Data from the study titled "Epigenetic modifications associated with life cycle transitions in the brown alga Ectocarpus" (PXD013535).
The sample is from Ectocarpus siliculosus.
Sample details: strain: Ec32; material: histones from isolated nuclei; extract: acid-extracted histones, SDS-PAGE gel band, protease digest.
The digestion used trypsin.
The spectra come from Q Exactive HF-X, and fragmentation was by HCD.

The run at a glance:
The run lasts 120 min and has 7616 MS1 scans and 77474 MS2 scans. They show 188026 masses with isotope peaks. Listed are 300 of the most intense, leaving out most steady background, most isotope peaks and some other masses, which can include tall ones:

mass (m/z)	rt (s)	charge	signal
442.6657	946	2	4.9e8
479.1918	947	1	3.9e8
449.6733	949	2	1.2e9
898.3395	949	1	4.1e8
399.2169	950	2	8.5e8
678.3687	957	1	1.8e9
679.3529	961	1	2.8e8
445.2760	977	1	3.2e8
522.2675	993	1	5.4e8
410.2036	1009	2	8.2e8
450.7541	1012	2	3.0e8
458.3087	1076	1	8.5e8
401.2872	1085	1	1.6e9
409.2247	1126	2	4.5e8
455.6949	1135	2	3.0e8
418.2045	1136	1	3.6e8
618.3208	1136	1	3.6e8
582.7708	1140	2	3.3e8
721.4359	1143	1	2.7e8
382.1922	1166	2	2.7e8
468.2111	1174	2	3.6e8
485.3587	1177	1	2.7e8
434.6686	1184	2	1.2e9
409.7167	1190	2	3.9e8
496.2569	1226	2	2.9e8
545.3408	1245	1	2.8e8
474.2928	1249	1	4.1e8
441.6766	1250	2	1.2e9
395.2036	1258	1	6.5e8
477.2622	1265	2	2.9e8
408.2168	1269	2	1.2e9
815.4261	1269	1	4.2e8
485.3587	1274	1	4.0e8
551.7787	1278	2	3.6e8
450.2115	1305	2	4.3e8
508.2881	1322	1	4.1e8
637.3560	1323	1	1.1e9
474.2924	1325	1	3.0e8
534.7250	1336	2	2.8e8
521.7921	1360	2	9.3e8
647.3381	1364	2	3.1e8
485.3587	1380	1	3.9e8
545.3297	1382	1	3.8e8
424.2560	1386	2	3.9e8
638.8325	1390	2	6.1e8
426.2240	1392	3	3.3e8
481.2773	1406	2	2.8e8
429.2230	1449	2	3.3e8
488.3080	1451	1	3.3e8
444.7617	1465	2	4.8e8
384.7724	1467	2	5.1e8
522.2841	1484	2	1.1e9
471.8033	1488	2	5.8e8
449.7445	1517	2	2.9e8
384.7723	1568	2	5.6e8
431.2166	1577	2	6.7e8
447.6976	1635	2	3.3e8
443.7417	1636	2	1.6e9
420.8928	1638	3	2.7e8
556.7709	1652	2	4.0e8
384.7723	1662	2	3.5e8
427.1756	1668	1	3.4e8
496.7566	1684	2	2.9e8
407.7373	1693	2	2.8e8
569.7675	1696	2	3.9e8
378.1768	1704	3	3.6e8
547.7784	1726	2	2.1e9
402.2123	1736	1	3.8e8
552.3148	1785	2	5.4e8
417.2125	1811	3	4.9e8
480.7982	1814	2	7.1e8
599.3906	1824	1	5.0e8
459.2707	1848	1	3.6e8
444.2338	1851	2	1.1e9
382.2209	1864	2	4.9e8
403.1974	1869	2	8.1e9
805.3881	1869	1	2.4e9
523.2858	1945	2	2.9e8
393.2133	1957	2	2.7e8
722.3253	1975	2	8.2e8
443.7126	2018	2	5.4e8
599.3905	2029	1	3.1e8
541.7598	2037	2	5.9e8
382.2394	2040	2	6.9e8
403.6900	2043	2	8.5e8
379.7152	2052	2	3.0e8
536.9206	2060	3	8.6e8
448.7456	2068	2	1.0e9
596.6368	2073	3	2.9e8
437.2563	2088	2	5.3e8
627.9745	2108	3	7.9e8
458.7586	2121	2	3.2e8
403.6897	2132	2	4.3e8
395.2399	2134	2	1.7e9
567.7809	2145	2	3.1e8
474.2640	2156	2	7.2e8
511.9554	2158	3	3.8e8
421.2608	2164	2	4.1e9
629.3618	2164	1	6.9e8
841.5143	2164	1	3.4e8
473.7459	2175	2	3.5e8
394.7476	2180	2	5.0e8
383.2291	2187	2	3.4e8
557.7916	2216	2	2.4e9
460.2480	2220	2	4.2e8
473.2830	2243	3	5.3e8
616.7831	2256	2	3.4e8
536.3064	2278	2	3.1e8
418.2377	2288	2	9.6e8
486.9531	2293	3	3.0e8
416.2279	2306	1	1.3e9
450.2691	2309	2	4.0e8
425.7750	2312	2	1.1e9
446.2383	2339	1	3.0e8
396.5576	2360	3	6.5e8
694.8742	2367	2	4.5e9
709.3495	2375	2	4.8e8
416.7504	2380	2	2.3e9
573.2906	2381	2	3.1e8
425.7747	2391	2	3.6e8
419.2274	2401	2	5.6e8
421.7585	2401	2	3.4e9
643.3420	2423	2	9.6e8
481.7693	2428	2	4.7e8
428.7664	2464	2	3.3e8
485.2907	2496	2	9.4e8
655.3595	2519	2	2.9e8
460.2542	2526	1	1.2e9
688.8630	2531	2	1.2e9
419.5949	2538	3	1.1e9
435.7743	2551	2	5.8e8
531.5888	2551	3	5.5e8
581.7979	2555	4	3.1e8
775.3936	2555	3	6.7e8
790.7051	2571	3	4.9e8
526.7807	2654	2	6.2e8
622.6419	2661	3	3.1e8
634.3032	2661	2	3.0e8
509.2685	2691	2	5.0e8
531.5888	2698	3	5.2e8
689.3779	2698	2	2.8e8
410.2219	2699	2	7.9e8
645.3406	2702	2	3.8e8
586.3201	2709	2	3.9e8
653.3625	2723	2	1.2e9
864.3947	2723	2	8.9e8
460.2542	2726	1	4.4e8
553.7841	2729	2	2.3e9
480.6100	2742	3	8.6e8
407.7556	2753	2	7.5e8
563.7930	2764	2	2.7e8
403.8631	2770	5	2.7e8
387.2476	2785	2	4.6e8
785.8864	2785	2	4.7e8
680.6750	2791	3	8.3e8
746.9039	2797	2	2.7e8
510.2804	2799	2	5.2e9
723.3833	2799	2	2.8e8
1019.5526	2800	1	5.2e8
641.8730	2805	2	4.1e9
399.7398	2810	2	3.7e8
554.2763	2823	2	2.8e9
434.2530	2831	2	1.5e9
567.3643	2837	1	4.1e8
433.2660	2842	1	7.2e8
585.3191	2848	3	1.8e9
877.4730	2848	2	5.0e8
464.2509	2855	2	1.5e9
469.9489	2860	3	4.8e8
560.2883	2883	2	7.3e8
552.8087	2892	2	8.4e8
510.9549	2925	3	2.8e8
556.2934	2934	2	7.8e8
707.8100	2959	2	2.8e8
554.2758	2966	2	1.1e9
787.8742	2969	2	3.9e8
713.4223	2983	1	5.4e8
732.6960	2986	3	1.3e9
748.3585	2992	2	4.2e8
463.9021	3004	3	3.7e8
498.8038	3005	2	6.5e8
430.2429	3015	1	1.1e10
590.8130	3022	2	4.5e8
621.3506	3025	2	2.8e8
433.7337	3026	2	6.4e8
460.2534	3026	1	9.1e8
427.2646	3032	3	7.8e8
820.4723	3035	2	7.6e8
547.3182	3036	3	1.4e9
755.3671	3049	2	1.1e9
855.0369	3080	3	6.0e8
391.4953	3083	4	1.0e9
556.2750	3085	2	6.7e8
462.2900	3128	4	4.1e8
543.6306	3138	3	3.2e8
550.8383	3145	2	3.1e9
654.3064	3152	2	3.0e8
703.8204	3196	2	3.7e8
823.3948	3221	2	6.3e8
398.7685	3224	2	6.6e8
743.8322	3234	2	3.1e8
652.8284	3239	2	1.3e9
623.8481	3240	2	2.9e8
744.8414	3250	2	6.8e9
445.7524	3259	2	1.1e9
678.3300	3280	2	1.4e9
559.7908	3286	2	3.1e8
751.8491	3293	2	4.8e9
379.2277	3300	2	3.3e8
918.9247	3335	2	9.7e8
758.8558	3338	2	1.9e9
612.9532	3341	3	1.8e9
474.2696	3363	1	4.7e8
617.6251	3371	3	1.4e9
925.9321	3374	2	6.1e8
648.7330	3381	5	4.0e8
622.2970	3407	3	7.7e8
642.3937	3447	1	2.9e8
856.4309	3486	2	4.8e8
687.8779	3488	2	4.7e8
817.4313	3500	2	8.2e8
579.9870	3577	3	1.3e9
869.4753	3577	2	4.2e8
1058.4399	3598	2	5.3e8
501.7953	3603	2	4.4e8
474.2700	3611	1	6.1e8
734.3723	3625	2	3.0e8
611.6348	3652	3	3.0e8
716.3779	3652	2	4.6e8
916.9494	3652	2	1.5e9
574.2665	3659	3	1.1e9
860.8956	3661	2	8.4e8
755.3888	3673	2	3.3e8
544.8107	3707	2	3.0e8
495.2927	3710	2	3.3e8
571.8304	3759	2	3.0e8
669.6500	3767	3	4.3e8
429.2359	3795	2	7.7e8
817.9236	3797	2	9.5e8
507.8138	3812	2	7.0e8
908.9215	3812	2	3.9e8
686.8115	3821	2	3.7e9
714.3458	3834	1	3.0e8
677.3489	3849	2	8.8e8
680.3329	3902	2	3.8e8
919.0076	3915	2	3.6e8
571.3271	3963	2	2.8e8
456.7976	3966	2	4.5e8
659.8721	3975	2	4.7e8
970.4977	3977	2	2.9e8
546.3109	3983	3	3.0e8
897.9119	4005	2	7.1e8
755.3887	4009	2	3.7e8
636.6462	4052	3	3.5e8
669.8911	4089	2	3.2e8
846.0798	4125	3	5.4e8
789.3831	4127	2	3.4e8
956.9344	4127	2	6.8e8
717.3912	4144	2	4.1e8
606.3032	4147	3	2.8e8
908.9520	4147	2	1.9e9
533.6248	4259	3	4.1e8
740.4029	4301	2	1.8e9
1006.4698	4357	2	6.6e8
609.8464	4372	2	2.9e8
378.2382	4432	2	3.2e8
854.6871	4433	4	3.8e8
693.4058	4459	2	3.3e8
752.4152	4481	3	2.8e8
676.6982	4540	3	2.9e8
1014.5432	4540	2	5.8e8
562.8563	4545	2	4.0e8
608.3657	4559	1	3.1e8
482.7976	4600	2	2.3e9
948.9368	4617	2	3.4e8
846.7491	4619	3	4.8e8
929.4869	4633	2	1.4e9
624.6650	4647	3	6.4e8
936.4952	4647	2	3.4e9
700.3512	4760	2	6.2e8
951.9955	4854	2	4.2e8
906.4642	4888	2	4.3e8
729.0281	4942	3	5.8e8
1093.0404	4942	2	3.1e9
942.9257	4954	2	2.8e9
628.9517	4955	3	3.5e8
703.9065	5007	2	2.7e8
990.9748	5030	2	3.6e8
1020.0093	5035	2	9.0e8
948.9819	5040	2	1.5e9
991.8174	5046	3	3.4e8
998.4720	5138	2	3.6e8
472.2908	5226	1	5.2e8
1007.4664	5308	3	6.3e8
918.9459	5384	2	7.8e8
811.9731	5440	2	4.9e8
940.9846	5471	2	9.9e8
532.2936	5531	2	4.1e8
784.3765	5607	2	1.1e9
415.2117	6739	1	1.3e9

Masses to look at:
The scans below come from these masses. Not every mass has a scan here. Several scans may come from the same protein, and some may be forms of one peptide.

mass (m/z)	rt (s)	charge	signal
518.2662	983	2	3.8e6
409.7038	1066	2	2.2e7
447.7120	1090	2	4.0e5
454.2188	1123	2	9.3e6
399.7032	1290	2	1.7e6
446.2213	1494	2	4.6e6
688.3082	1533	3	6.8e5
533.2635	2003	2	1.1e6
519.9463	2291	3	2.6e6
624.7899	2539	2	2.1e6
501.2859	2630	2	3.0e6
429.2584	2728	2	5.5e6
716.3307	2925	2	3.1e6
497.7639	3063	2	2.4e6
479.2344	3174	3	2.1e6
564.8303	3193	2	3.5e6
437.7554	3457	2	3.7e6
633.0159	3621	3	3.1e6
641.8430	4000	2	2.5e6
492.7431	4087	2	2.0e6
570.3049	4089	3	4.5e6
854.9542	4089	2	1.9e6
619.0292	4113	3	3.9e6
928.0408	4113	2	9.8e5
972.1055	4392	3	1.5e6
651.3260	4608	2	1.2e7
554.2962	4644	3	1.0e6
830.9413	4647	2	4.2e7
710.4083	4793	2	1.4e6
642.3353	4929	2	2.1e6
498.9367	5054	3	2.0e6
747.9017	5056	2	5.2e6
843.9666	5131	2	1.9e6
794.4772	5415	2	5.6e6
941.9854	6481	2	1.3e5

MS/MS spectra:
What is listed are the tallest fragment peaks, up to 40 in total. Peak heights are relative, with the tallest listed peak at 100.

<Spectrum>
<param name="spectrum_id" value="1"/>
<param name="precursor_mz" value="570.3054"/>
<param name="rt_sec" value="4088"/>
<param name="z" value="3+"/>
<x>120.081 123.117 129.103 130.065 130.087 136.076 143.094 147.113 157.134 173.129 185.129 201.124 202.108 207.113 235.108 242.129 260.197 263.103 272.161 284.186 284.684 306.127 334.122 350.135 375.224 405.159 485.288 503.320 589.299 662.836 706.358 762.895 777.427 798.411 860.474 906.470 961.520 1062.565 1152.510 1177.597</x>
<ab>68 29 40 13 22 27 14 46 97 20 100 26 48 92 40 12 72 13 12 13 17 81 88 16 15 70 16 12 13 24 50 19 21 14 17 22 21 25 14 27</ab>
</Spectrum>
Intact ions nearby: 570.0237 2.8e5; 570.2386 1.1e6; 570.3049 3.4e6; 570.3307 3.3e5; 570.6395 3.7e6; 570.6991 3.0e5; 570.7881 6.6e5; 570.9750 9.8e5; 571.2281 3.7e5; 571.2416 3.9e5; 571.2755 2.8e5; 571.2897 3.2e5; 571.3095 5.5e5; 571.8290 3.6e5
Candidate sequences:
1) IALSFDTTDELKDIK, 99%
Peak labels:
  147.113 y1
  260.197 y2
  375.224 y3
  503.320 y4
  860.474 y7
  961.520 y8
  1062.565 y9
  1177.597 y10
  589.299 y10^2
  662.836 y11^2
  706.358 y12^2
  762.895 y13^2
  798.411 y14^2
  185.129 b2
  129.103 y1-18
  130.087 y1-17
  157.134 a2
  173.129 LS-28 internal
  201.124 LS internal
  207.113 SF-28 internal
  235.108 SF internal
  263.103 FD internal
  272.161 ALS internal
  350.135 SFD internal
  120.081 Imm-F

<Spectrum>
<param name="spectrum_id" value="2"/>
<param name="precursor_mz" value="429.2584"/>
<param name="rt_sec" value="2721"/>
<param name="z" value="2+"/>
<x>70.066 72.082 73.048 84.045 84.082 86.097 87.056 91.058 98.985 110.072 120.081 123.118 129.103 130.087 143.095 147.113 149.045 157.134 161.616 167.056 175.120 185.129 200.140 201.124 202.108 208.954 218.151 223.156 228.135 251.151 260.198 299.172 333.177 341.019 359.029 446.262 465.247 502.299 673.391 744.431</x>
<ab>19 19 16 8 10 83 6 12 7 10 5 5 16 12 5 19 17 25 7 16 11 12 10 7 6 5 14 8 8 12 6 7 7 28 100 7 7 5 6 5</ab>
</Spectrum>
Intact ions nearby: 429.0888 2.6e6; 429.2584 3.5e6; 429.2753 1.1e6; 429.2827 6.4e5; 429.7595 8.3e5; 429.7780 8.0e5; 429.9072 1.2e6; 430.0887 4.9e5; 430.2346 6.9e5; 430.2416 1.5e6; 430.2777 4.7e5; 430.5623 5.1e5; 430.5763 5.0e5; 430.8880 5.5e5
Candidate sequences:
1) LANILDAK, 99%
Peak labels:
  147.113 y1
  218.151 y2
  333.177 y3
  446.262 y4
  673.391 y6
  744.431 y7
  185.129 b2
  299.172 b3
  129.103 y1-18
  130.087 y1-17
  200.140 y2-18
  201.124 y2-17
  157.134 a2
  84.082 Imm-K-17
  86.097 Imm-L/I
  87.056 Imm-N

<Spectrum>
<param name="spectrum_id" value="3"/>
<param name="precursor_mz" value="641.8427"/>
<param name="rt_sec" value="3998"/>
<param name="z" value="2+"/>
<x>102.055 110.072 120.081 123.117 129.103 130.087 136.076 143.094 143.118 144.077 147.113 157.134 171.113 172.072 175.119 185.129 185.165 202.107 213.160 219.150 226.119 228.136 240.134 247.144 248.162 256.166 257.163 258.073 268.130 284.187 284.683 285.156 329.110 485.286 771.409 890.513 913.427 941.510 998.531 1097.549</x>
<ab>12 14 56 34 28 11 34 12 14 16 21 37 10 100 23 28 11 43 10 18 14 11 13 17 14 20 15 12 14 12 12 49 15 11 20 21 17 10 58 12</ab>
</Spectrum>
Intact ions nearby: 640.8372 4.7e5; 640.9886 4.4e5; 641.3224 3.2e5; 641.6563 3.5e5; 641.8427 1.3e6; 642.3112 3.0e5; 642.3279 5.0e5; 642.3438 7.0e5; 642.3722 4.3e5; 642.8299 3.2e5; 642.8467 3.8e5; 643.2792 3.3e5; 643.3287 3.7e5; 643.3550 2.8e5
Candidate sequences:
1) NGIGGIYNFVTK, 99%
Peak labels:
  147.113 y1
  248.162 y2
  771.409 y6
  941.510 y8
  998.531 y9
  172.072 b2
  285.156 b3
  129.103 y1-18
  130.087 y1-17
  268.130 b3-17
  144.077 a2
  257.163 a3
  143.118 GI-28 internal
  171.113 GI internal
  219.150 FV-28 internal
  228.136 GIG internal
  247.144 FV internal
  120.081 Imm-F
  136.076 Imm-Y

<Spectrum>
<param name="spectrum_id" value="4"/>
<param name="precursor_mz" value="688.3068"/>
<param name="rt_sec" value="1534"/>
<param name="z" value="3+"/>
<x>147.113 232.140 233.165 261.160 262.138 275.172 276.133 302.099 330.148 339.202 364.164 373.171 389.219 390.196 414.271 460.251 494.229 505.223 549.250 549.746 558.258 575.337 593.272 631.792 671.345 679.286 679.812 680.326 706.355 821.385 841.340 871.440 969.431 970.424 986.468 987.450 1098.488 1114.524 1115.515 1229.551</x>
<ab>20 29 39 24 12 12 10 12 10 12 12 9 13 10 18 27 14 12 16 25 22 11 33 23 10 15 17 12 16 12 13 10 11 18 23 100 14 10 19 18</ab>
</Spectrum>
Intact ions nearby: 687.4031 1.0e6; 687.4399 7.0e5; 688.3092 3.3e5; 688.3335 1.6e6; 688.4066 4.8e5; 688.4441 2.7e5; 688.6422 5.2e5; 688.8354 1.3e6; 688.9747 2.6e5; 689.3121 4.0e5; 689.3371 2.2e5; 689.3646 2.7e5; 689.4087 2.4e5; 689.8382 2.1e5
Candidate sequences:
1) C[+71.0371]AVHHYTGSNTDLGTAC[+57.0215]GK, 35%
Peak labels:
  147.113 y1
  364.164 y3
  593.272 y6
  706.355 y7
  821.385 y8
  679.286 b12^2
  505.223 b9-18^2

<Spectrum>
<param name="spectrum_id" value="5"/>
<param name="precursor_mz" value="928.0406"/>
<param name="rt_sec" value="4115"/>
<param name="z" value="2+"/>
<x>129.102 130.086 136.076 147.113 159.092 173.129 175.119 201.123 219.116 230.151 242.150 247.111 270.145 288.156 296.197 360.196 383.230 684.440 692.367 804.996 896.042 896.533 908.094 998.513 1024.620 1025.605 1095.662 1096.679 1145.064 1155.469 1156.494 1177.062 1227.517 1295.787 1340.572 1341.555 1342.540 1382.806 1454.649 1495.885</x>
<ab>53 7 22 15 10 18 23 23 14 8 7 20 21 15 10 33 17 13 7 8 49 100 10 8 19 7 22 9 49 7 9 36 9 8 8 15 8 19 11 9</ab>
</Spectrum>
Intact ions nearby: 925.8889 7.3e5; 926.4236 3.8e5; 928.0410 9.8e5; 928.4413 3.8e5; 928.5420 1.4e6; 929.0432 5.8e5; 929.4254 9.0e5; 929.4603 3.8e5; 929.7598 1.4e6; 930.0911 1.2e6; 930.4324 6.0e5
Candidate sequences:
1) M[+15.9949]VLLSSLAKPDLTPVVR, 99%
Peak labels:
  175.119 y1
  684.440 y6
  896.533 y8
  1024.620 y9
  1095.662 y10
  1295.787 y12
  1382.806 y13
  1495.885 y14
  804.996 y15^2
  247.111 b2
  360.196 b3
  296.197 b3-64
  219.116 a2
  896.042 precursor-64^2
  270.145 LSS-18 internal
  288.156 LSS internal

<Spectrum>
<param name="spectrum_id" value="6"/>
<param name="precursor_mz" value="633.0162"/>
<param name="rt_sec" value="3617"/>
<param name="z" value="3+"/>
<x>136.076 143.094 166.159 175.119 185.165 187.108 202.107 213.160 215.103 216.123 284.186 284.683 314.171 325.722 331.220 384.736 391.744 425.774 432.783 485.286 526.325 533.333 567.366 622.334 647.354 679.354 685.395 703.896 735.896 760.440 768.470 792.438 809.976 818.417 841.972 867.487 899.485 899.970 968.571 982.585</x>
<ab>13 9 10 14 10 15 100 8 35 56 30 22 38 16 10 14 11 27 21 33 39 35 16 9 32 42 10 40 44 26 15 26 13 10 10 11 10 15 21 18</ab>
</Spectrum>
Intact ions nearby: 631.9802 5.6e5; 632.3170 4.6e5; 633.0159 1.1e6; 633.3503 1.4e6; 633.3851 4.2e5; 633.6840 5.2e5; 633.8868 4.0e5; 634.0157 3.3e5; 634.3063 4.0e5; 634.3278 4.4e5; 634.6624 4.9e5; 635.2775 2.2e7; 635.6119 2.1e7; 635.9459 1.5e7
Candidate sequences:
1) VDVLINNAGIM[+15.9949]AIPERR, 99%
Peak labels:
  175.119 y1
  331.220 y2
  622.334 y11^2
  679.354 y12^2
  735.896 y13^2
  792.438 y14^2
  841.972 y15^2
  899.485 y16^2
  215.103 b2
  314.171 b3
  647.354 y12-64^2
  703.896 y13-64^2
  760.440 y14-64^2
  809.976 y15-64^2
  867.487 y16-64^2
  187.108 a2

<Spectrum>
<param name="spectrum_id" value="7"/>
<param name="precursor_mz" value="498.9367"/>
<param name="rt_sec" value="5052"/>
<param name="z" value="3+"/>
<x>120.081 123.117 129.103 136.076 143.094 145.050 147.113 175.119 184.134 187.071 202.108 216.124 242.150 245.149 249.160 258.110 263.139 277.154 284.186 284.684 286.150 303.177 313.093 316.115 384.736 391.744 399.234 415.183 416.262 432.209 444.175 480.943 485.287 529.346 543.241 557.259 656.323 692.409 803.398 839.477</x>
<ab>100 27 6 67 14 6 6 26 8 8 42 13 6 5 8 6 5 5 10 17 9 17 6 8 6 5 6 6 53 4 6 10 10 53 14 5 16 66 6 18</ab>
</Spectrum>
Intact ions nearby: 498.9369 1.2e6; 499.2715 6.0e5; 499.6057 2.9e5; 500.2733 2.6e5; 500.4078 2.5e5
Candidate sequences:
1) VGEEQLFYLLQR, 99%
Peak labels:
  175.119 y1
  303.177 y2
  416.262 y3
  529.346 y4
  692.409 y5
  839.477 y6
  415.183 b4
  543.241 b5
  656.323 b6
  803.398 b7
  286.150 y2-17
  399.234 y3-17
  129.103 a2
  187.071 GE internal
  242.150 QL internal
  249.160 YL-28 internal
  258.110 EQ internal
  277.154 YL internal
  316.115 GEE internal
  444.175 GEEQ internal
  120.081 Imm-F
  136.076 Imm-Y

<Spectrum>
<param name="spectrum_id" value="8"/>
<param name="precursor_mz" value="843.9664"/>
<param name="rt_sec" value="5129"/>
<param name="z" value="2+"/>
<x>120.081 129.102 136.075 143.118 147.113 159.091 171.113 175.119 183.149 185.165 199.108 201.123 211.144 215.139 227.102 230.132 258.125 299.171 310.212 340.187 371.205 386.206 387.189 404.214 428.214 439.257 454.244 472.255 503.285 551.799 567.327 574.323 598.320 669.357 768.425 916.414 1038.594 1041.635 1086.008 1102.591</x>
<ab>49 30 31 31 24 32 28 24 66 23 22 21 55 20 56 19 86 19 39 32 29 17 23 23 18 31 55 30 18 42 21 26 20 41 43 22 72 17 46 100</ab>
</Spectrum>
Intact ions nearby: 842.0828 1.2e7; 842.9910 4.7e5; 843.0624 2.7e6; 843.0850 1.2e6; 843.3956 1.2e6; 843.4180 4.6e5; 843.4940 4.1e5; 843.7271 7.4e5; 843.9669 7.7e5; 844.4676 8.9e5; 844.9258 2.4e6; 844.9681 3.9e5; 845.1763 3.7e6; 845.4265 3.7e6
Candidate sequences:
1) AWLTLPGM[+15.9949]QLLSGGVK, 90%
Peak labels:
  147.113 y1
  1102.591 y11
  551.799 y11^2
  258.125 b2
  371.205 b3
  472.255 b4
  129.102 y1-18
  1038.594 y11-64
  454.244 b4-18
  567.327 b5-18
  230.132 a2
  159.091 Imm-W
Apparently also in the isolation window: AVQEAGLVPIVEPEILMDGDHNMATTAAVQEK, charge 4, m/z 844.92; its peaks: b2 171.113, b3 299.171, y3 404.214, b4 428.214, y4 503.285, y5 574.323, b7 669.357, b8 768.425

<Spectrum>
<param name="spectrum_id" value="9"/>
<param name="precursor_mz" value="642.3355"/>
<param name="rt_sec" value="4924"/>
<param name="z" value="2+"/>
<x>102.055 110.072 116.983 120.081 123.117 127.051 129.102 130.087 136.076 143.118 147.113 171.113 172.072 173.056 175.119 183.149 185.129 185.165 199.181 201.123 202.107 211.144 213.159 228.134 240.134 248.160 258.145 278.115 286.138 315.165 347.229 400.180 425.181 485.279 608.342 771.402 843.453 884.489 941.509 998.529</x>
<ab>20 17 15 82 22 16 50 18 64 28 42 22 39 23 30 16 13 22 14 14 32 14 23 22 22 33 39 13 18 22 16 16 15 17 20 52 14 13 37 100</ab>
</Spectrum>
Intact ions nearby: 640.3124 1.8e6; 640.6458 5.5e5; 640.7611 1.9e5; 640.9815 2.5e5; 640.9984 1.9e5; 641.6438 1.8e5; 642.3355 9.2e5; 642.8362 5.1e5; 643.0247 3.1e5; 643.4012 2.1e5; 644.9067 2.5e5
Compared with scan 3, this peptide measures about 0.99 Da heavier. Recurring here: that scan's y1, y2, y6, y8 and y9. Shifted by that mass: scan 3's b2 to 173.056, b3 to 286.138.
Candidate sequences:
1) N[+0.9840]GIGGIYNFVTK, 95%
Peak labels:
  147.113 y1
  248.160 y2
  347.229 y3
  608.342 y5
  771.402 y6
  884.489 y7
  941.509 y8
  998.529 y9
  173.056 b2
  286.138 b3
  400.180 b5
  129.102 y1-18
  130.087 y1-17
  258.145 a3
  143.118 GI-28 internal
  171.113 GI internal
  201.123 VT internal
  228.134 GIG internal
  278.115 YN internal
  425.181 YNF internal
  120.081 Imm-F
  136.076 Imm-Y

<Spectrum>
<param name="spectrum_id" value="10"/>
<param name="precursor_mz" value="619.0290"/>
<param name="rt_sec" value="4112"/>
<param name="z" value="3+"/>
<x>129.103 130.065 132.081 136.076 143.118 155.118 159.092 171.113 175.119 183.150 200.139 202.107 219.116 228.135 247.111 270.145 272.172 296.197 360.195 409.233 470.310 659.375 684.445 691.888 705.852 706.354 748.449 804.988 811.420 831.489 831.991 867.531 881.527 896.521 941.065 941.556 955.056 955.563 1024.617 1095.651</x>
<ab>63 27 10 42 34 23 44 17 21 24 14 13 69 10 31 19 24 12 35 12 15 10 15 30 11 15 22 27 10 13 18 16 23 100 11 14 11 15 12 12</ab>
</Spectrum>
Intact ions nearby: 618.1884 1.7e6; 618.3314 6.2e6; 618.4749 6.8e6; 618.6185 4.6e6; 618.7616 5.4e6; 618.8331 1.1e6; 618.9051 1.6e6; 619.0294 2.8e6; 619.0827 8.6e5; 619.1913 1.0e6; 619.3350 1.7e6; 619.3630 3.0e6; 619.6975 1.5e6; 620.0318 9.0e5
The same neutral mass as scan 5, at another charge and at about the same time. Recurring here: scan 5's b2, b3, y1, y6, y8, y9, y10 and y15^2.
Candidate sequences:
1) M[+15.9949]VLLSSLAKPDLTPVVR, 99%
Peak labels:
  175.119 y1
  470.310 y4
  684.445 y6
  896.521 y8
  1024.617 y9
  1095.651 y10
  748.449 y14^2
  804.988 y15^2
  247.111 b2
  360.195 b3
  296.197 b3-64
  941.556 b9-18
  219.116 a2
  200.139 AK internal

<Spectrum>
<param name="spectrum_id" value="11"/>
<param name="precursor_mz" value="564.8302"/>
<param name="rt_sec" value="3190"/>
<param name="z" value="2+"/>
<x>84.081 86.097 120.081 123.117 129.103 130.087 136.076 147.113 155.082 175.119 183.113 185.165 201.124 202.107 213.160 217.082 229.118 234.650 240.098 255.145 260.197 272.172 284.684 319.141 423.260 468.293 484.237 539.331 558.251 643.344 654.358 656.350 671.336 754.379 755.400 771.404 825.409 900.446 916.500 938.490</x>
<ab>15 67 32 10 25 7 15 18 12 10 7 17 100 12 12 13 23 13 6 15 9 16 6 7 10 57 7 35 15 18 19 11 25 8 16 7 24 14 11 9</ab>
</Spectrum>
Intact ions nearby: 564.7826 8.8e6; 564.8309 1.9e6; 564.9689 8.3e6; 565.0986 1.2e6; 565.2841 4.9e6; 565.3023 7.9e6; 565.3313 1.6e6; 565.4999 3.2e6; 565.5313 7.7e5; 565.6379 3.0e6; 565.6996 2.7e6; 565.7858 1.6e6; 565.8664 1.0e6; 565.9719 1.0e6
Candidate sequences:
1) VIFLSSLGHR, 40%
Peak labels:
  175.119 y1
  656.350 y6
  916.500 y8
  213.160 b2
  185.165 a2
  86.097 Imm-L/I
  120.081 Imm-F
Apparently also in the isolation window: KGEQDIPGLTDAPVPR, charge 3, m/z 564.97; its peaks: y2 272.172, y4 468.293, y5 539.331, b5 558.251, y6 654.358, b6 671.336, y7 755.400, b8 825.409, b9 938.490

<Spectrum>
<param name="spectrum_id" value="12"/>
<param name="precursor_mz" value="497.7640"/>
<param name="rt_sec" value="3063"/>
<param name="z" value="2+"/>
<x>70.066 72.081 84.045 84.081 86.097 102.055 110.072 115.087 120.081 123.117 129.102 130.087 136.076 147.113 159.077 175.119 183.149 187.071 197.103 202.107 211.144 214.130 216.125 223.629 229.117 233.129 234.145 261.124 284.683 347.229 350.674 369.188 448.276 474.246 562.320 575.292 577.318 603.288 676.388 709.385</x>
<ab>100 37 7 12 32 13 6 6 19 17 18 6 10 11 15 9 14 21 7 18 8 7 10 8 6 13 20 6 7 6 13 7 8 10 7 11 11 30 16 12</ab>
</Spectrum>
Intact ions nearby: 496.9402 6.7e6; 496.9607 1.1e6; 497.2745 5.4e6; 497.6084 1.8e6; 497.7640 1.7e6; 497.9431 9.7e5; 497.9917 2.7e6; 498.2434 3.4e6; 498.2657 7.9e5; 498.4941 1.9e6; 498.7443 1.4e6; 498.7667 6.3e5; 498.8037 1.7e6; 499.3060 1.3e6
Candidate sequences:
1) DAVFTLNSK, 99%
Peak labels:
  147.113 y1
  234.145 y2
  562.320 y5
  709.385 y6
  187.071 b2
  129.102 y1-18
  130.087 y1-17
  159.077 a2
  72.081 Imm-V
  84.081 Imm-K-17
  86.097 Imm-L/I
  120.081 Imm-F

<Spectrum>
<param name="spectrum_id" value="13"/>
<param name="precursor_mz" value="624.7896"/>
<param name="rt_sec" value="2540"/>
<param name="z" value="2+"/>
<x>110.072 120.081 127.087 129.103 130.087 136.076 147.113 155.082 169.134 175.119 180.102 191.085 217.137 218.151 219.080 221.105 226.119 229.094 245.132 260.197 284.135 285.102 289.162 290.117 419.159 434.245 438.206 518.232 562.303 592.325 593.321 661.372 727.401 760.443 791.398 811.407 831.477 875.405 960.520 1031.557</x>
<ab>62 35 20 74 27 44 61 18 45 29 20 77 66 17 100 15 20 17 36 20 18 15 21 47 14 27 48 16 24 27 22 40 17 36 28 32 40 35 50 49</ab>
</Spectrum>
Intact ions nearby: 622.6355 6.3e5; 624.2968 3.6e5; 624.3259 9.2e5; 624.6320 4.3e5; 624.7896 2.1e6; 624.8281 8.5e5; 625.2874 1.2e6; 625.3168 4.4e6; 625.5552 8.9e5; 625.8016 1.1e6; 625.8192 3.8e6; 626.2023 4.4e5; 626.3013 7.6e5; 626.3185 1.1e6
Candidate sequences:
1) LMEPLM[+15.9949]NDGGR, 99%
Peak labels:
  175.119 y1
  289.162 y3
  518.232 y5
  875.405 y8
  438.206 y8^2
  245.132 b2
  811.407 y8-64
  217.137 a2

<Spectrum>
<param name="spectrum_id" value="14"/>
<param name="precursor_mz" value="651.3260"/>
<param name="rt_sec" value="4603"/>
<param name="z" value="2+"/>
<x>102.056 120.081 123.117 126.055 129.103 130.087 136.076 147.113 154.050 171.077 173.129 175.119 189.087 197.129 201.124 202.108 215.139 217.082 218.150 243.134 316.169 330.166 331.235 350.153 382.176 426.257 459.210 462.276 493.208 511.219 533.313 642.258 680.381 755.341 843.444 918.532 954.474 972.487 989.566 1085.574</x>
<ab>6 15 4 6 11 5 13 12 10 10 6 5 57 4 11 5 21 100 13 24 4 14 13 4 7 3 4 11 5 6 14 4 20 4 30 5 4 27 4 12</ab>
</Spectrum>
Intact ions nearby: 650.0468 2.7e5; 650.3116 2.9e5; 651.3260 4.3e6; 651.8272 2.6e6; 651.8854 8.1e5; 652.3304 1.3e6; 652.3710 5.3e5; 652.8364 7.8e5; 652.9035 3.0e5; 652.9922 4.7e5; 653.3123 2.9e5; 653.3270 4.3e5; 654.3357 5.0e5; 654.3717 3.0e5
Candidate sequences:
1) SEIEYFAMLAK, 99%
Peak labels:
  147.113 y1
  218.150 y2
  331.235 y3
  462.276 y4
  533.313 y5
  680.381 y6
  843.444 y7
  972.487 y8
  1085.574 y9
  217.082 b2
  330.166 b3
  459.210 b4
  129.103 y1-18
  130.087 y1-17
  201.124 y2-17
  954.474 y8-18
  189.087 a2
  215.139 EI-28 internal
  243.134 EI internal
  316.169 AML internal
  350.153 FAM internal
  382.176 YFA internal
  511.219 EYFA internal
  102.056 Imm-E
  120.081 Imm-F
  136.076 Imm-Y

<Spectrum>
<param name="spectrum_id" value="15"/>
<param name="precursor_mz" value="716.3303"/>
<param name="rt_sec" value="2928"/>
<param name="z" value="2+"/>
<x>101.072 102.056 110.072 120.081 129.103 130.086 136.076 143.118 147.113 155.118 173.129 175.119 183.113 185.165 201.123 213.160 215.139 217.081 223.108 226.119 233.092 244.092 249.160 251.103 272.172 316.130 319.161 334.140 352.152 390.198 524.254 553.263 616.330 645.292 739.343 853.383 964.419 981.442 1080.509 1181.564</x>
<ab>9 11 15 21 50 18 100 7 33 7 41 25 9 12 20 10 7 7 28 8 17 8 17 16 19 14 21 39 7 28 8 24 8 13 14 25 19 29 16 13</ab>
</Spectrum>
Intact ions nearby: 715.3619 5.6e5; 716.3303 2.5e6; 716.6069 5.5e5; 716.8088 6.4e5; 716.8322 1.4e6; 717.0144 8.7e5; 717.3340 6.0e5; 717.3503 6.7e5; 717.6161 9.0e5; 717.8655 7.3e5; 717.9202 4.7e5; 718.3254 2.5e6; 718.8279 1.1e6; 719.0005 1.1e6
Candidate sequences:
1) YSTVQNWYAGDK, 99%
Peak labels:
  147.113 y1
  319.161 y3
  390.198 y4
  553.263 y5
  739.343 y6
  853.383 y7
  981.442 y8
  1080.509 y9
  1181.564 y10
  251.103 b2
  352.152 b3
  129.103 y1-18
  130.086 y1-17
  964.419 y8-17
  233.092 b2-18
  334.140 b3-18
  223.108 a2
  173.129 TV-28 internal
  183.113 TV-18 internal
  201.123 TV internal
  244.092 AGD internal
  101.072 Imm-Q
  136.076 Imm-Y

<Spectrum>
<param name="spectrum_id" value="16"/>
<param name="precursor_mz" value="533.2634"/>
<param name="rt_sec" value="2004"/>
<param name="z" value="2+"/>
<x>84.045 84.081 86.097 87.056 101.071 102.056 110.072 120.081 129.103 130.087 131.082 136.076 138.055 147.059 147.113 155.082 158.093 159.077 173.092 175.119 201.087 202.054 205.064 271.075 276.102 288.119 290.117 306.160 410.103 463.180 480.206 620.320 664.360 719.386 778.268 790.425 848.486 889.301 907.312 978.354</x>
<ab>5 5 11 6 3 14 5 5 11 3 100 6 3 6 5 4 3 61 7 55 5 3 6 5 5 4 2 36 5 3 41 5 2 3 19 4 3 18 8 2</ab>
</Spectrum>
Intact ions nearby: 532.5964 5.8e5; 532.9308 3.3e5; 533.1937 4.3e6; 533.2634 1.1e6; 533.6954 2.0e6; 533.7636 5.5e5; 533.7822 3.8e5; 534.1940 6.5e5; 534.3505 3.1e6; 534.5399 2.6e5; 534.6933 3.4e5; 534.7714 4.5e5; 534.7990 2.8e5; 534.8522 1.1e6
Candidate sequences:
1) M[+15.9949]GAAVTLAC[+57.0215]R, 99%
Peak labels:
  175.119 y1
  620.320 y5
  719.386 y6
  790.425 y7
  205.064 b2
  276.102 b3
  158.093 y1-17
  86.097 Imm-L/I

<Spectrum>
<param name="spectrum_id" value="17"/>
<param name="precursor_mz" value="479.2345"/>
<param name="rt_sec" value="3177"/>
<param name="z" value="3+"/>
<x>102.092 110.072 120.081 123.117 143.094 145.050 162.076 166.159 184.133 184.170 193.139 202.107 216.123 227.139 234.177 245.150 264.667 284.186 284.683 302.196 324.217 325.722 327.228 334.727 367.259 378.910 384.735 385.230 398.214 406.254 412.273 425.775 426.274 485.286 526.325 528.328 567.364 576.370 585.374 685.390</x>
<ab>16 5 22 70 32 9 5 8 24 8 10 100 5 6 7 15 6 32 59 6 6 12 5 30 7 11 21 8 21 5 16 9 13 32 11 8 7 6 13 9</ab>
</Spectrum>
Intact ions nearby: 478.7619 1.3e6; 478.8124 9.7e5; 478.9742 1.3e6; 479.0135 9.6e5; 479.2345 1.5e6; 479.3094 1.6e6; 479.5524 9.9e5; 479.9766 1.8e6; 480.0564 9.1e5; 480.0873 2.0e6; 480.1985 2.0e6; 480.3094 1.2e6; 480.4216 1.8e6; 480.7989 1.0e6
Candidate sequences: unassigned

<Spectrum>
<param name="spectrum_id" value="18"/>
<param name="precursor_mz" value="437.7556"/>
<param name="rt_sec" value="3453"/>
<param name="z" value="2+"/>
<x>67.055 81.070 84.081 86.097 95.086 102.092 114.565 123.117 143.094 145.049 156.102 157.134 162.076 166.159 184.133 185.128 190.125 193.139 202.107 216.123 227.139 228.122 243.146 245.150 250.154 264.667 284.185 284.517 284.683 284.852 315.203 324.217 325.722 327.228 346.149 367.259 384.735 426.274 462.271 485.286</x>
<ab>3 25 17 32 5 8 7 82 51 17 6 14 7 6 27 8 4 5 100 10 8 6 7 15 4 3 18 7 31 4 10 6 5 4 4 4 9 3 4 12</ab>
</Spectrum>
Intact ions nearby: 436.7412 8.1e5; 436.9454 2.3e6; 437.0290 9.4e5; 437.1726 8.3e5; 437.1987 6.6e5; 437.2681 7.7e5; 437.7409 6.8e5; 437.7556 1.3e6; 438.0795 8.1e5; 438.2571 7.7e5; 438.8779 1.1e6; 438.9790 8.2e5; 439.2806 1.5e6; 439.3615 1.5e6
Candidate sequences:
1) LALDFPAK, 90%
Peak labels:
  315.203 y3
  462.271 y4
  185.128 b2
  157.134 a2
  84.081 Imm-K-17
  86.097 Imm-L/I

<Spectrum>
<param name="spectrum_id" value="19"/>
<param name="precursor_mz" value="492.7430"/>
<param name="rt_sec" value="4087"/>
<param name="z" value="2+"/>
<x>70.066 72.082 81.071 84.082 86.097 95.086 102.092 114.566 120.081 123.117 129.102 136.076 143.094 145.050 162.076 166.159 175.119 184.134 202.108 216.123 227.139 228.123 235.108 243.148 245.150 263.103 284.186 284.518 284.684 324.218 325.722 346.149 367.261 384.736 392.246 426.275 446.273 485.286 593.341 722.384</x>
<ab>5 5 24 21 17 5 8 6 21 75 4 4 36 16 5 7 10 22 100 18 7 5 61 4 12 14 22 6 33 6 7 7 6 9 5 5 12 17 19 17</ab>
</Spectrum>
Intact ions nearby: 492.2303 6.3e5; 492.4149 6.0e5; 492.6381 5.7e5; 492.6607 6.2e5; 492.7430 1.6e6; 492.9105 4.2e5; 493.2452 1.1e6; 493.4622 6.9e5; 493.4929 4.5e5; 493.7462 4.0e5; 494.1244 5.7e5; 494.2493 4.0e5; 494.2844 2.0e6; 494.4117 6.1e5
Candidate sequences:
1) DFEFSALR, 99%
Peak labels:
  175.119 y1
  446.273 y4
  593.341 y5
  722.384 y6
  263.103 b2
  235.108 a2
  86.097 Imm-L/I
  120.081 Imm-F

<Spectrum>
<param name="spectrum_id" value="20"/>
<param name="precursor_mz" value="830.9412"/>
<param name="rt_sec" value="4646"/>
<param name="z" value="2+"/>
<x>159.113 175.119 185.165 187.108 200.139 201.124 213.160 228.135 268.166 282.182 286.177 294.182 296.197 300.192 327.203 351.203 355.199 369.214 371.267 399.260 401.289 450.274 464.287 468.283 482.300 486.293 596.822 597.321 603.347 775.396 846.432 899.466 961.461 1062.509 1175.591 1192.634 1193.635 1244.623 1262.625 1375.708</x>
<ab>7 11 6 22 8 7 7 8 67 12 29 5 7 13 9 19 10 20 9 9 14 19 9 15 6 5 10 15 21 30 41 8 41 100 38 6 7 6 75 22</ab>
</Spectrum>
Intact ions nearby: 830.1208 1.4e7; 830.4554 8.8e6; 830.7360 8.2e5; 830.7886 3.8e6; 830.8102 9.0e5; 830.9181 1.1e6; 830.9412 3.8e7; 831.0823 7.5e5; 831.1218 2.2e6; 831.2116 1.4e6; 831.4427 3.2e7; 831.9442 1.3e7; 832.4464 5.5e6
Candidate sequences:
1) VSVLSITDAGDSDILR, 99%
Peak labels:
  175.119 y1
  401.289 y3
  603.347 y5
  775.396 y7
  846.432 y8
  961.461 y9
  1062.509 y10
  1175.591 y11
  1262.625 y12
  1375.708 y13
  187.108 b2
  286.177 b3
  399.260 b4
  486.293 b5
  1244.623 y12-18
  268.166 b3-18
  468.283 b5-18
  159.113 a2
  371.267 a4
  185.165 VL-28 internal
  201.124 LS internal
  213.160 VL internal
  282.182 SVL-18 internal
  300.192 SVL internal

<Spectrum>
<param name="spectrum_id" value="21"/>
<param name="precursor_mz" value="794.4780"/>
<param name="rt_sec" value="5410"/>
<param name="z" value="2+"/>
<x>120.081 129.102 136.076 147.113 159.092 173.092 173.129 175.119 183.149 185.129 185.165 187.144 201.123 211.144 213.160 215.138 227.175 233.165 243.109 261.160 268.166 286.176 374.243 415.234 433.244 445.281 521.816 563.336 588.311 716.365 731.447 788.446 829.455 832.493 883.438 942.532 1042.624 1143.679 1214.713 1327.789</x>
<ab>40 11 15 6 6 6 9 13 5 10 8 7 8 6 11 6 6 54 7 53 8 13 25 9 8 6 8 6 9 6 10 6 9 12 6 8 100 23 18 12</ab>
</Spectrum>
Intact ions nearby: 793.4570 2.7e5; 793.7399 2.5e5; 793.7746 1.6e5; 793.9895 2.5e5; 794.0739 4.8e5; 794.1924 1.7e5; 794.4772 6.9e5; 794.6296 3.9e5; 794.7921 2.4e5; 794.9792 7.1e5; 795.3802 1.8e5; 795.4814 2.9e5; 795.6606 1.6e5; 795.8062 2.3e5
Candidate sequences:
1) FILATPLTGALTTIR, 99%
Peak labels:
  175.119 y1
  731.447 y7
  832.493 y8
  1042.624 y10
  521.816 y10^2
  1143.679 y11
  1214.713 y12
  1327.789 y13
  261.160 b2
  374.243 b3
  445.281 b4
  563.336 y11-18^2
  233.165 a2
  173.092 AT internal
  183.149 PL-28 internal
  185.129 LA internal
  187.144 LT-28 internal
  211.144 PL internal
  215.138 LT internal
  227.175 IL internal
  268.166 LAT-18 internal
  286.176 LAT internal
  120.081 Imm-F

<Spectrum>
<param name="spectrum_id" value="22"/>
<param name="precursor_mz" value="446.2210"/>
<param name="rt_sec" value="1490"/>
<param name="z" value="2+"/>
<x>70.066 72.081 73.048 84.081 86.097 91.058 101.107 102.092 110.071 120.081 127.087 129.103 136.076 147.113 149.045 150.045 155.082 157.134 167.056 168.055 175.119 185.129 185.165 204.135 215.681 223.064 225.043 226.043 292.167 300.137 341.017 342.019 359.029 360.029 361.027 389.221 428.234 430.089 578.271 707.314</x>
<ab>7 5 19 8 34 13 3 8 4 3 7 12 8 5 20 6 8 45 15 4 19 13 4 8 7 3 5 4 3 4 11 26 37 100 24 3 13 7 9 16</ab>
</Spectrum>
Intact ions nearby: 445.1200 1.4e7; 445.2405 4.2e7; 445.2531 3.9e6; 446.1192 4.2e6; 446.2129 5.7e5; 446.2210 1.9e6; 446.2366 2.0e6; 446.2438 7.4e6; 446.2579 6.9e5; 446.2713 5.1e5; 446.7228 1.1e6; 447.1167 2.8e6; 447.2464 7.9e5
Candidate sequences:
1) AIESMNAR, 90%
Peak labels:
  175.119 y1
  578.271 y5
  707.314 y6
  185.129 b2
  157.134 a2
  86.097 Imm-L/I

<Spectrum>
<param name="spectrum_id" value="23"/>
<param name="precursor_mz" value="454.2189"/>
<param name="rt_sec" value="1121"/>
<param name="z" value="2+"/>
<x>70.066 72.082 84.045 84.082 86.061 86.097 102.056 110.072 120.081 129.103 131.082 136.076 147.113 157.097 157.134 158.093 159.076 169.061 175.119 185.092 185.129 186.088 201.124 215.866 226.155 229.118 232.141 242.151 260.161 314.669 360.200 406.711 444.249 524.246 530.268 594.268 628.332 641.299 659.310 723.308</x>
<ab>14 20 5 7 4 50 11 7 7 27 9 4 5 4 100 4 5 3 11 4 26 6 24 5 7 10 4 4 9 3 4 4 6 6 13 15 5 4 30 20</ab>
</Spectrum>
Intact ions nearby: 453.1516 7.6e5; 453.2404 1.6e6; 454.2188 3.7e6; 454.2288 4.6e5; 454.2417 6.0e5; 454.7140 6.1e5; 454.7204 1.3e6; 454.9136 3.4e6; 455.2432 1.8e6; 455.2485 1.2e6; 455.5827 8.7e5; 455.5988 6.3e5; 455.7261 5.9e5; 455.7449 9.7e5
Relative to scan 22, this peptide measures about 16.00 Da heavier. Recurring here: that scan's b2 and y1. Moved by the same mass: that scan's y5 to 594.268, y6 to 723.308.
Candidate sequences:
1) AIESM[+15.9949]NAR, 99%
Peak labels:
  175.119 y1
  360.200 y3
  594.268 y5
  723.308 y6
  185.129 b2
  158.093 y1-17
  530.268 y5-64
  659.310 y6-64
  157.134 a2
  186.088 NA internal
  84.045 Imm-E-18
  86.097 Imm-L/I
  102.056 Imm-E

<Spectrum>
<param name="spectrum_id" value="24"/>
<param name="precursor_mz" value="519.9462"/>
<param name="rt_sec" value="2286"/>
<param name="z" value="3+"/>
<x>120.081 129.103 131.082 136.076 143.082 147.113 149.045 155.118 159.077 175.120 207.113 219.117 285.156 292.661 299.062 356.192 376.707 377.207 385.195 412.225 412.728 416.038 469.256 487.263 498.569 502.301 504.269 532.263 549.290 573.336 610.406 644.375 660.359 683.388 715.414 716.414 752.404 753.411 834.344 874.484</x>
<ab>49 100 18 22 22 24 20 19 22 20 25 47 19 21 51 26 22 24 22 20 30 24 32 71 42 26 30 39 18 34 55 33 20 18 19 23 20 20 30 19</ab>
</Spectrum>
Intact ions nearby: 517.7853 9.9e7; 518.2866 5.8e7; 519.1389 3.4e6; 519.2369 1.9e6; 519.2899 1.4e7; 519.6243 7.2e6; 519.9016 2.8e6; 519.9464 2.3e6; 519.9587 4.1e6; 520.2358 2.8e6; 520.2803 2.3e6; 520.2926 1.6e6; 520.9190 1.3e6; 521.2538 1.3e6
Candidate sequences:
1) M[+15.9949]VLISNNC[+57.0215]PPLRK, 60%
Peak labels:
  147.113 y1
  610.406 y5
  129.103 y1-18
  753.411 y6-17
  377.207 y6-17^2
  219.117 a2
Apparently also in the isolation window: RTAGTPVSAAAAAAAAAK, charge 3, m/z 519.29; its peaks: b5 487.263, y6 502.301, y7 573.336, y8 644.375, b7 683.388, y9 715.414

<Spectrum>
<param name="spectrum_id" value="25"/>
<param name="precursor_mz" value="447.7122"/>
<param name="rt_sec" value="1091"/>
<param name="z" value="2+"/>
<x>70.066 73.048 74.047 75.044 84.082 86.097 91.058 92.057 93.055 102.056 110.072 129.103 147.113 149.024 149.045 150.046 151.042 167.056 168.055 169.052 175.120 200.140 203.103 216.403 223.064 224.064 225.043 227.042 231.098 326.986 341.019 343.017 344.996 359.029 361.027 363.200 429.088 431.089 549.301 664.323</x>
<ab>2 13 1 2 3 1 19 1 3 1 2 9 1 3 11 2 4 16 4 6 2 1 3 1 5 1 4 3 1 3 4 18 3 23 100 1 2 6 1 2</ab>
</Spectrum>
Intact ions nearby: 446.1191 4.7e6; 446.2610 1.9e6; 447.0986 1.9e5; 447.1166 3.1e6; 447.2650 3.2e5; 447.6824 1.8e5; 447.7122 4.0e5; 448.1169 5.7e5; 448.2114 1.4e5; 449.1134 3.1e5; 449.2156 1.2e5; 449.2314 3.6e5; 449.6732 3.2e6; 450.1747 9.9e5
Candidate sequences:
1) TEDSVSTR, 90%
Peak labels:
  175.120 y1
  363.200 y3
  549.301 y5
  664.323 y6
  231.098 b2
  203.103 a2
  102.056 Imm-E

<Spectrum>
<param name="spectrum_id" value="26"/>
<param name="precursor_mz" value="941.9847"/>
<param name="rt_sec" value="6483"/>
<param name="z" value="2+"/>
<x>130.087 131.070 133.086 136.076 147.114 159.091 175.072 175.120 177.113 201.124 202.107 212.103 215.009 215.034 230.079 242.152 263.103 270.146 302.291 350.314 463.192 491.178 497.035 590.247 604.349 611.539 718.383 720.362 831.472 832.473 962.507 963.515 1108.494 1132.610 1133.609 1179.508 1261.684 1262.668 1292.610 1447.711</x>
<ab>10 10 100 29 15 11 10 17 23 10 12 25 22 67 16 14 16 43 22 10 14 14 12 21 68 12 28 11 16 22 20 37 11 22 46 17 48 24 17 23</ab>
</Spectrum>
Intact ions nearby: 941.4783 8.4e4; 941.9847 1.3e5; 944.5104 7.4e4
Candidate sequences: no confident match

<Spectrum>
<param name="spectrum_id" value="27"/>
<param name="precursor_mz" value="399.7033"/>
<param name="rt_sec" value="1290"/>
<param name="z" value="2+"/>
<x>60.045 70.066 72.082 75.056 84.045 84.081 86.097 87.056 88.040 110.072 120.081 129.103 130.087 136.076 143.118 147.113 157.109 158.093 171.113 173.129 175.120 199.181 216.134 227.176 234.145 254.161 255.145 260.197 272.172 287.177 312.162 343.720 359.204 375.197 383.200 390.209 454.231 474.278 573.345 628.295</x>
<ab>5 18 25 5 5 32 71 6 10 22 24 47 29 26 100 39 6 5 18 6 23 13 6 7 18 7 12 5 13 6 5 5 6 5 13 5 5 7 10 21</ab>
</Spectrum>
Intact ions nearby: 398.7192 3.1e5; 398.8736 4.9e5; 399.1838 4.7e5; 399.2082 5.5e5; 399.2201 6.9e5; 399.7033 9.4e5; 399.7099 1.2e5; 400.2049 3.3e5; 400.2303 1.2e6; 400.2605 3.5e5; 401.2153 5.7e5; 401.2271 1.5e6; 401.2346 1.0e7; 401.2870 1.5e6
Candidate sequences:
1) GISSGYSK, 98%
Peak labels:
  147.113 y1
  234.145 y2
  454.231 y4
  628.295 y6
  171.113 b2
  129.103 y1-18
  130.087 y1-17
  216.134 y2-18
  143.118 a2
  60.045 Imm-S
  84.081 Imm-K-17
  86.097 Imm-L/I
  136.076 Imm-Y

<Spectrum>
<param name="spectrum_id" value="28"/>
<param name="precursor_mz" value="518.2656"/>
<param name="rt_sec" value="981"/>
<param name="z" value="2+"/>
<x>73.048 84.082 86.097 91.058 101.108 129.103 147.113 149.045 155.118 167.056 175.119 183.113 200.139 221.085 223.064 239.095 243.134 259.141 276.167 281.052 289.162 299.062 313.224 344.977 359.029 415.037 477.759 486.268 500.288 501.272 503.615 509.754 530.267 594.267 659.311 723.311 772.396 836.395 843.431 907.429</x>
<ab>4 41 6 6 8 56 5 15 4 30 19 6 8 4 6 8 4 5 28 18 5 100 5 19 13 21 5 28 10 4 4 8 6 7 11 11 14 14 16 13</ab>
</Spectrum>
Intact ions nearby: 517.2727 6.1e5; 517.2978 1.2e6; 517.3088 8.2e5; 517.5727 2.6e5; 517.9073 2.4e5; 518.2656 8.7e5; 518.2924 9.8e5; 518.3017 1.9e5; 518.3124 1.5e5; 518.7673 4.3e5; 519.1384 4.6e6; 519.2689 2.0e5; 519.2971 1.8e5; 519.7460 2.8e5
Compared with scan 23, this peptide measures about 128.09 Da heavier. Shared peaks include that scan's y1, y5 and y6. Shifted by that mass: scan 23's b2 to 313.224 (b3 here).
Candidate sequences:
1) KAIESM[+15.9949]NAR, 99%
Peak labels:
  175.119 y1
  594.267 y5
  723.311 y6
  836.395 y7
  907.429 y8
  200.139 b2
  313.224 b3
  530.267 y5-64
  772.396 y7-64
  843.431 y8-64
  183.113 b2-17
  659.311 b6-17
  101.108 a1
  486.268 precursor-64^2
  509.754 precursor-17^2
  84.082 Imm-K-17
  86.097 Imm-L/I

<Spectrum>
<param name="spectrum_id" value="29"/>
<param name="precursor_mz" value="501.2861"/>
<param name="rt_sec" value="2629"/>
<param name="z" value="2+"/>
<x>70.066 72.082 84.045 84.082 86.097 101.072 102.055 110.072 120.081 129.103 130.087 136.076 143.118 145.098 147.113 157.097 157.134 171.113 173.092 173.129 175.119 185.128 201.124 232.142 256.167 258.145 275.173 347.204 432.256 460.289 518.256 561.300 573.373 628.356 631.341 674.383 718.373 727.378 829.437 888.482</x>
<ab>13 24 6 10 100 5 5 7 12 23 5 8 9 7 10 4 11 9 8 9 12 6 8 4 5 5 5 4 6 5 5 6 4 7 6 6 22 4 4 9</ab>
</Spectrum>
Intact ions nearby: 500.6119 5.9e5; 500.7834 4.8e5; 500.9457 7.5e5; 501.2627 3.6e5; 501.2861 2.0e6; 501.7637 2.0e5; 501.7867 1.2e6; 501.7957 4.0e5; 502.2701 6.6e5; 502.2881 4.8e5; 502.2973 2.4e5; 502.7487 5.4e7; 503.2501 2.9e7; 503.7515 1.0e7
Candidate sequences:
1) LGISLNEQK, 99%
Peak labels:
  147.113 y1
  275.173 y2
  518.256 y4
  631.341 y5
  718.373 y6
  888.482 y8
  171.113 b2
  129.103 y1-18
  130.087 y1-17
  258.145 y2-17
  143.118 a2
  173.129 IS-28 internal
  201.124 IS internal
  84.045 Imm-E-18
  84.082 Imm-K-17
  86.097 Imm-L/I
  101.072 Imm-Q
  102.055 Imm-E

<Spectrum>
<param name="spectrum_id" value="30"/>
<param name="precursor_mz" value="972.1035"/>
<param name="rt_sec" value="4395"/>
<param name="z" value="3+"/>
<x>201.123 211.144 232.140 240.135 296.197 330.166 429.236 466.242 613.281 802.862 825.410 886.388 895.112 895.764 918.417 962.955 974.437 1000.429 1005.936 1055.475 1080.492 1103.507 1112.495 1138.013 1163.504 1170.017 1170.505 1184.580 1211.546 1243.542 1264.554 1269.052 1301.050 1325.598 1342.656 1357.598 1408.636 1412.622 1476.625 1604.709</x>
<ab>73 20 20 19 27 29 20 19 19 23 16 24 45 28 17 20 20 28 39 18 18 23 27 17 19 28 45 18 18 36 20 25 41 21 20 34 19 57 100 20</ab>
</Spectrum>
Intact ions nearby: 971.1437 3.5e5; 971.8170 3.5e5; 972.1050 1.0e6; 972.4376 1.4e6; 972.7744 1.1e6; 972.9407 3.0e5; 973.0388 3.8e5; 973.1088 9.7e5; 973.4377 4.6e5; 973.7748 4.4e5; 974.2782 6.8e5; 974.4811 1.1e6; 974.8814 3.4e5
Candidate sequences:
1) VTLDFDNVNYEKPDTYNSWM[+15.9949]AYGR, 99%
Peak labels:
  232.140 y2
  466.242 y4
  613.281 y5
  886.388 y7
  1000.429 y8
  1163.504 y9
  1264.554 y10
  1476.625 y12
  1604.709 y13
  802.862 y13^2
  1005.936 y16^2
  1055.475 y17^2
  1112.495 y18^2
  1170.017 y19^2
  1243.542 y20^2
  1301.050 y21^2
  1357.598 y22^2
  201.123 b2
  429.236 b4
  1412.622 y12-64
  1080.492 y18-64^2
  1138.013 y19-64^2
  1211.546 y20-64^2
  1269.052 y21-64^2
  1325.598 y22-64^2
  296.197 b3-18
  330.166 TLD internal

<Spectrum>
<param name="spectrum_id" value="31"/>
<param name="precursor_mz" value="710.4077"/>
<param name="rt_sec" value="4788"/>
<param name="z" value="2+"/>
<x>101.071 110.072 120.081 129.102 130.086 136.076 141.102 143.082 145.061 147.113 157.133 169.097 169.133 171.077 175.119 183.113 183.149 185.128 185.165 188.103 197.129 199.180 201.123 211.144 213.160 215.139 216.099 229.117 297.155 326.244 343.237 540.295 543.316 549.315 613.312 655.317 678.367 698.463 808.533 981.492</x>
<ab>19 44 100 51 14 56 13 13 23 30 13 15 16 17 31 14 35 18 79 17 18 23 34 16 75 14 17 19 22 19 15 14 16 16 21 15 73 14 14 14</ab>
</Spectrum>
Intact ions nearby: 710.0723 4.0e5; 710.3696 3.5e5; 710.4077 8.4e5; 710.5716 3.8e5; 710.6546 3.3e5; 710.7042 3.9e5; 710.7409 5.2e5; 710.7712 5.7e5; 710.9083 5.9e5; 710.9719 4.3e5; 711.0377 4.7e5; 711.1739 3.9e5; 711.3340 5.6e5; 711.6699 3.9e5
Candidate sequences:
1) VILLDYGGSLLEK, 60%
Peak labels:
  147.113 y1
  981.492 y9
  213.160 b2
  326.244 b3
  129.102 y1-18
  130.086 y1-17
  185.165 a2
  136.076 Imm-Y

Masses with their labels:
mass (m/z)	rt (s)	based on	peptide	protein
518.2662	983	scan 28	KAIESM[+15.9949]NAR	Ribosomal protein rpl30 (D8LN84)
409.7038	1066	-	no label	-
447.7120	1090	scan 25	TEDSVSTR	TPS
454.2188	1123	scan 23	AIESM[+15.9949]NAR	Ribosomal protein rpl30 (D8LN84)
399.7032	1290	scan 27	GISSGYSK	ycf24
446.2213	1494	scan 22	AIESMNAR	Ribosomal protein rpl30 (D8LN84)
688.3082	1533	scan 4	C[+71.0371]AVHHYTGSNTDLGTAC[+57.0215]GK (only a guess)	Ribosomal protein rpl30 (D8LN84), if the peptide is right
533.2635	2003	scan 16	M[+15.9949]GAAVTLAC[+57.0215]R	Short-chain dehydrogenase (D8LPM3)
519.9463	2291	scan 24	M[+15.9949]VLISNNC[+57.0215]PPLRK (uncertain)	Ribosomal protein rpl30 (D8LN84), if the peptide is right
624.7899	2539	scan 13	LMEPLM[+15.9949]NDGGR	Short-chain dehydrogenase (D8LPM3)
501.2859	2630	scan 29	LGISLNEQK	ycf24
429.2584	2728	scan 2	LANILDAK	Short-chain dehydrogenase (D8LPM3)
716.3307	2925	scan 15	YSTVQNWYAGDK	ycf24
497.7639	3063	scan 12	DAVFTLNSK	Ubiquitin carboxyl-terminal hydrolase (D7FPW5)
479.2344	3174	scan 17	no label	-
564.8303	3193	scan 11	VIFLSSLGHR (only a guess)	Short-chain dehydrogenase (D8LPM3), if the peptide is right
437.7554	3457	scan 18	LALDFPAK	Uncharacterized protein (D7G1R2)
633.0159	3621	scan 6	VDVLINNAGIM[+15.9949]AIPERR	Short-chain dehydrogenase (D8LPM3)
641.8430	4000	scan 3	NGIGGIYNFVTK	ycf24
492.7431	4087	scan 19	DFEFSALR	Uncharacterized protein (D8LDF3)
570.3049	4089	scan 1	IALSFDTTDELKDIK	Uncharacterized protein (D7G1R2)
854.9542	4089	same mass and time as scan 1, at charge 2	IALSFDTTDELKDIK	Uncharacterized protein (D7G1R2)
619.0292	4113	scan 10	M[+15.9949]VLLSSLAKPDLTPVVR	Uncharacterized protein (D7G1R2)
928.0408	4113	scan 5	M[+15.9949]VLLSSLAKPDLTPVVR	Uncharacterized protein (D7G1R2)
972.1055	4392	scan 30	VTLDFDNVNYEKPDTYNSWM[+15.9949]AYGR	Short-chain dehydrogenase (D8LPM3)
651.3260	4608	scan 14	SEIEYFAMLAK	Ribosomal protein rpl30 (D8LN84)
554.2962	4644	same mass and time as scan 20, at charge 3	VSVLSITDAGDSDILR	Ribosomal protein rpl30 (D8LN84)
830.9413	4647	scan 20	VSVLSITDAGDSDILR	Ribosomal protein rpl30 (D8LN84)
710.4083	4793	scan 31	VILLDYGGSLLEK (uncertain)	TPS, if the peptide is right
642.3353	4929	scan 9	N[+0.9840]GIGGIYNFVTK	ycf24
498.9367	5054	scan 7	VGEEQLFYLLQR	ycf24
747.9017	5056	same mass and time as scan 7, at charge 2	VGEEQLFYLLQR	ycf24
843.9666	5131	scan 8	AWLTLPGM[+15.9949]QLLSGGVK	Uncharacterized protein (D8LDF3)
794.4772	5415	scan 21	FILATPLTGALTTIR	Short-chain dehydrogenase (D8LPM3)
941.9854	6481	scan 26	no label	-

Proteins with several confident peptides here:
- Scans 1, 5, 10 and 18: 3 peptides of Uncharacterized protein (Esi_0457_0018, D7G1R2). These scans cover residues 6-13, 17-33 and 66-80 of its 160 residues.
- Scans 2, 6, 13, 16, 21 and 30: 6 peptides of Short-chain dehydrogenase (Esi_0052_0193, D8LPM3). These scans cover residues 43-52, 115-131, 154-164, 182-205, 208-215 and 263-277 of its 338 residues. Scan 11 may belong here too.
- Scans 3, 7, 9, 15, 27 and 29: 5 peptides of Uncharacterized protein ycf24 (ycf24, D1J706). These scans cover residues 114-122, 268-291, 364-371 and 428-439 of its 483 residues.
- Scans 8 and 19: 2 peptides of Uncharacterized protein (Esi_0012_0030, D8LDF3). These scans cover residues 112-119 and 141-156 of its 243 residues.
- Scans 14, 20, 22, 23 and 28: 4 peptides of Ribosomal protein rpl30 (Esi_0043_0146, D8LN84). These scans cover residues 9-17, 58-68 and 91-106 of its 111 residues. Scans 4 and 24 may belong here too.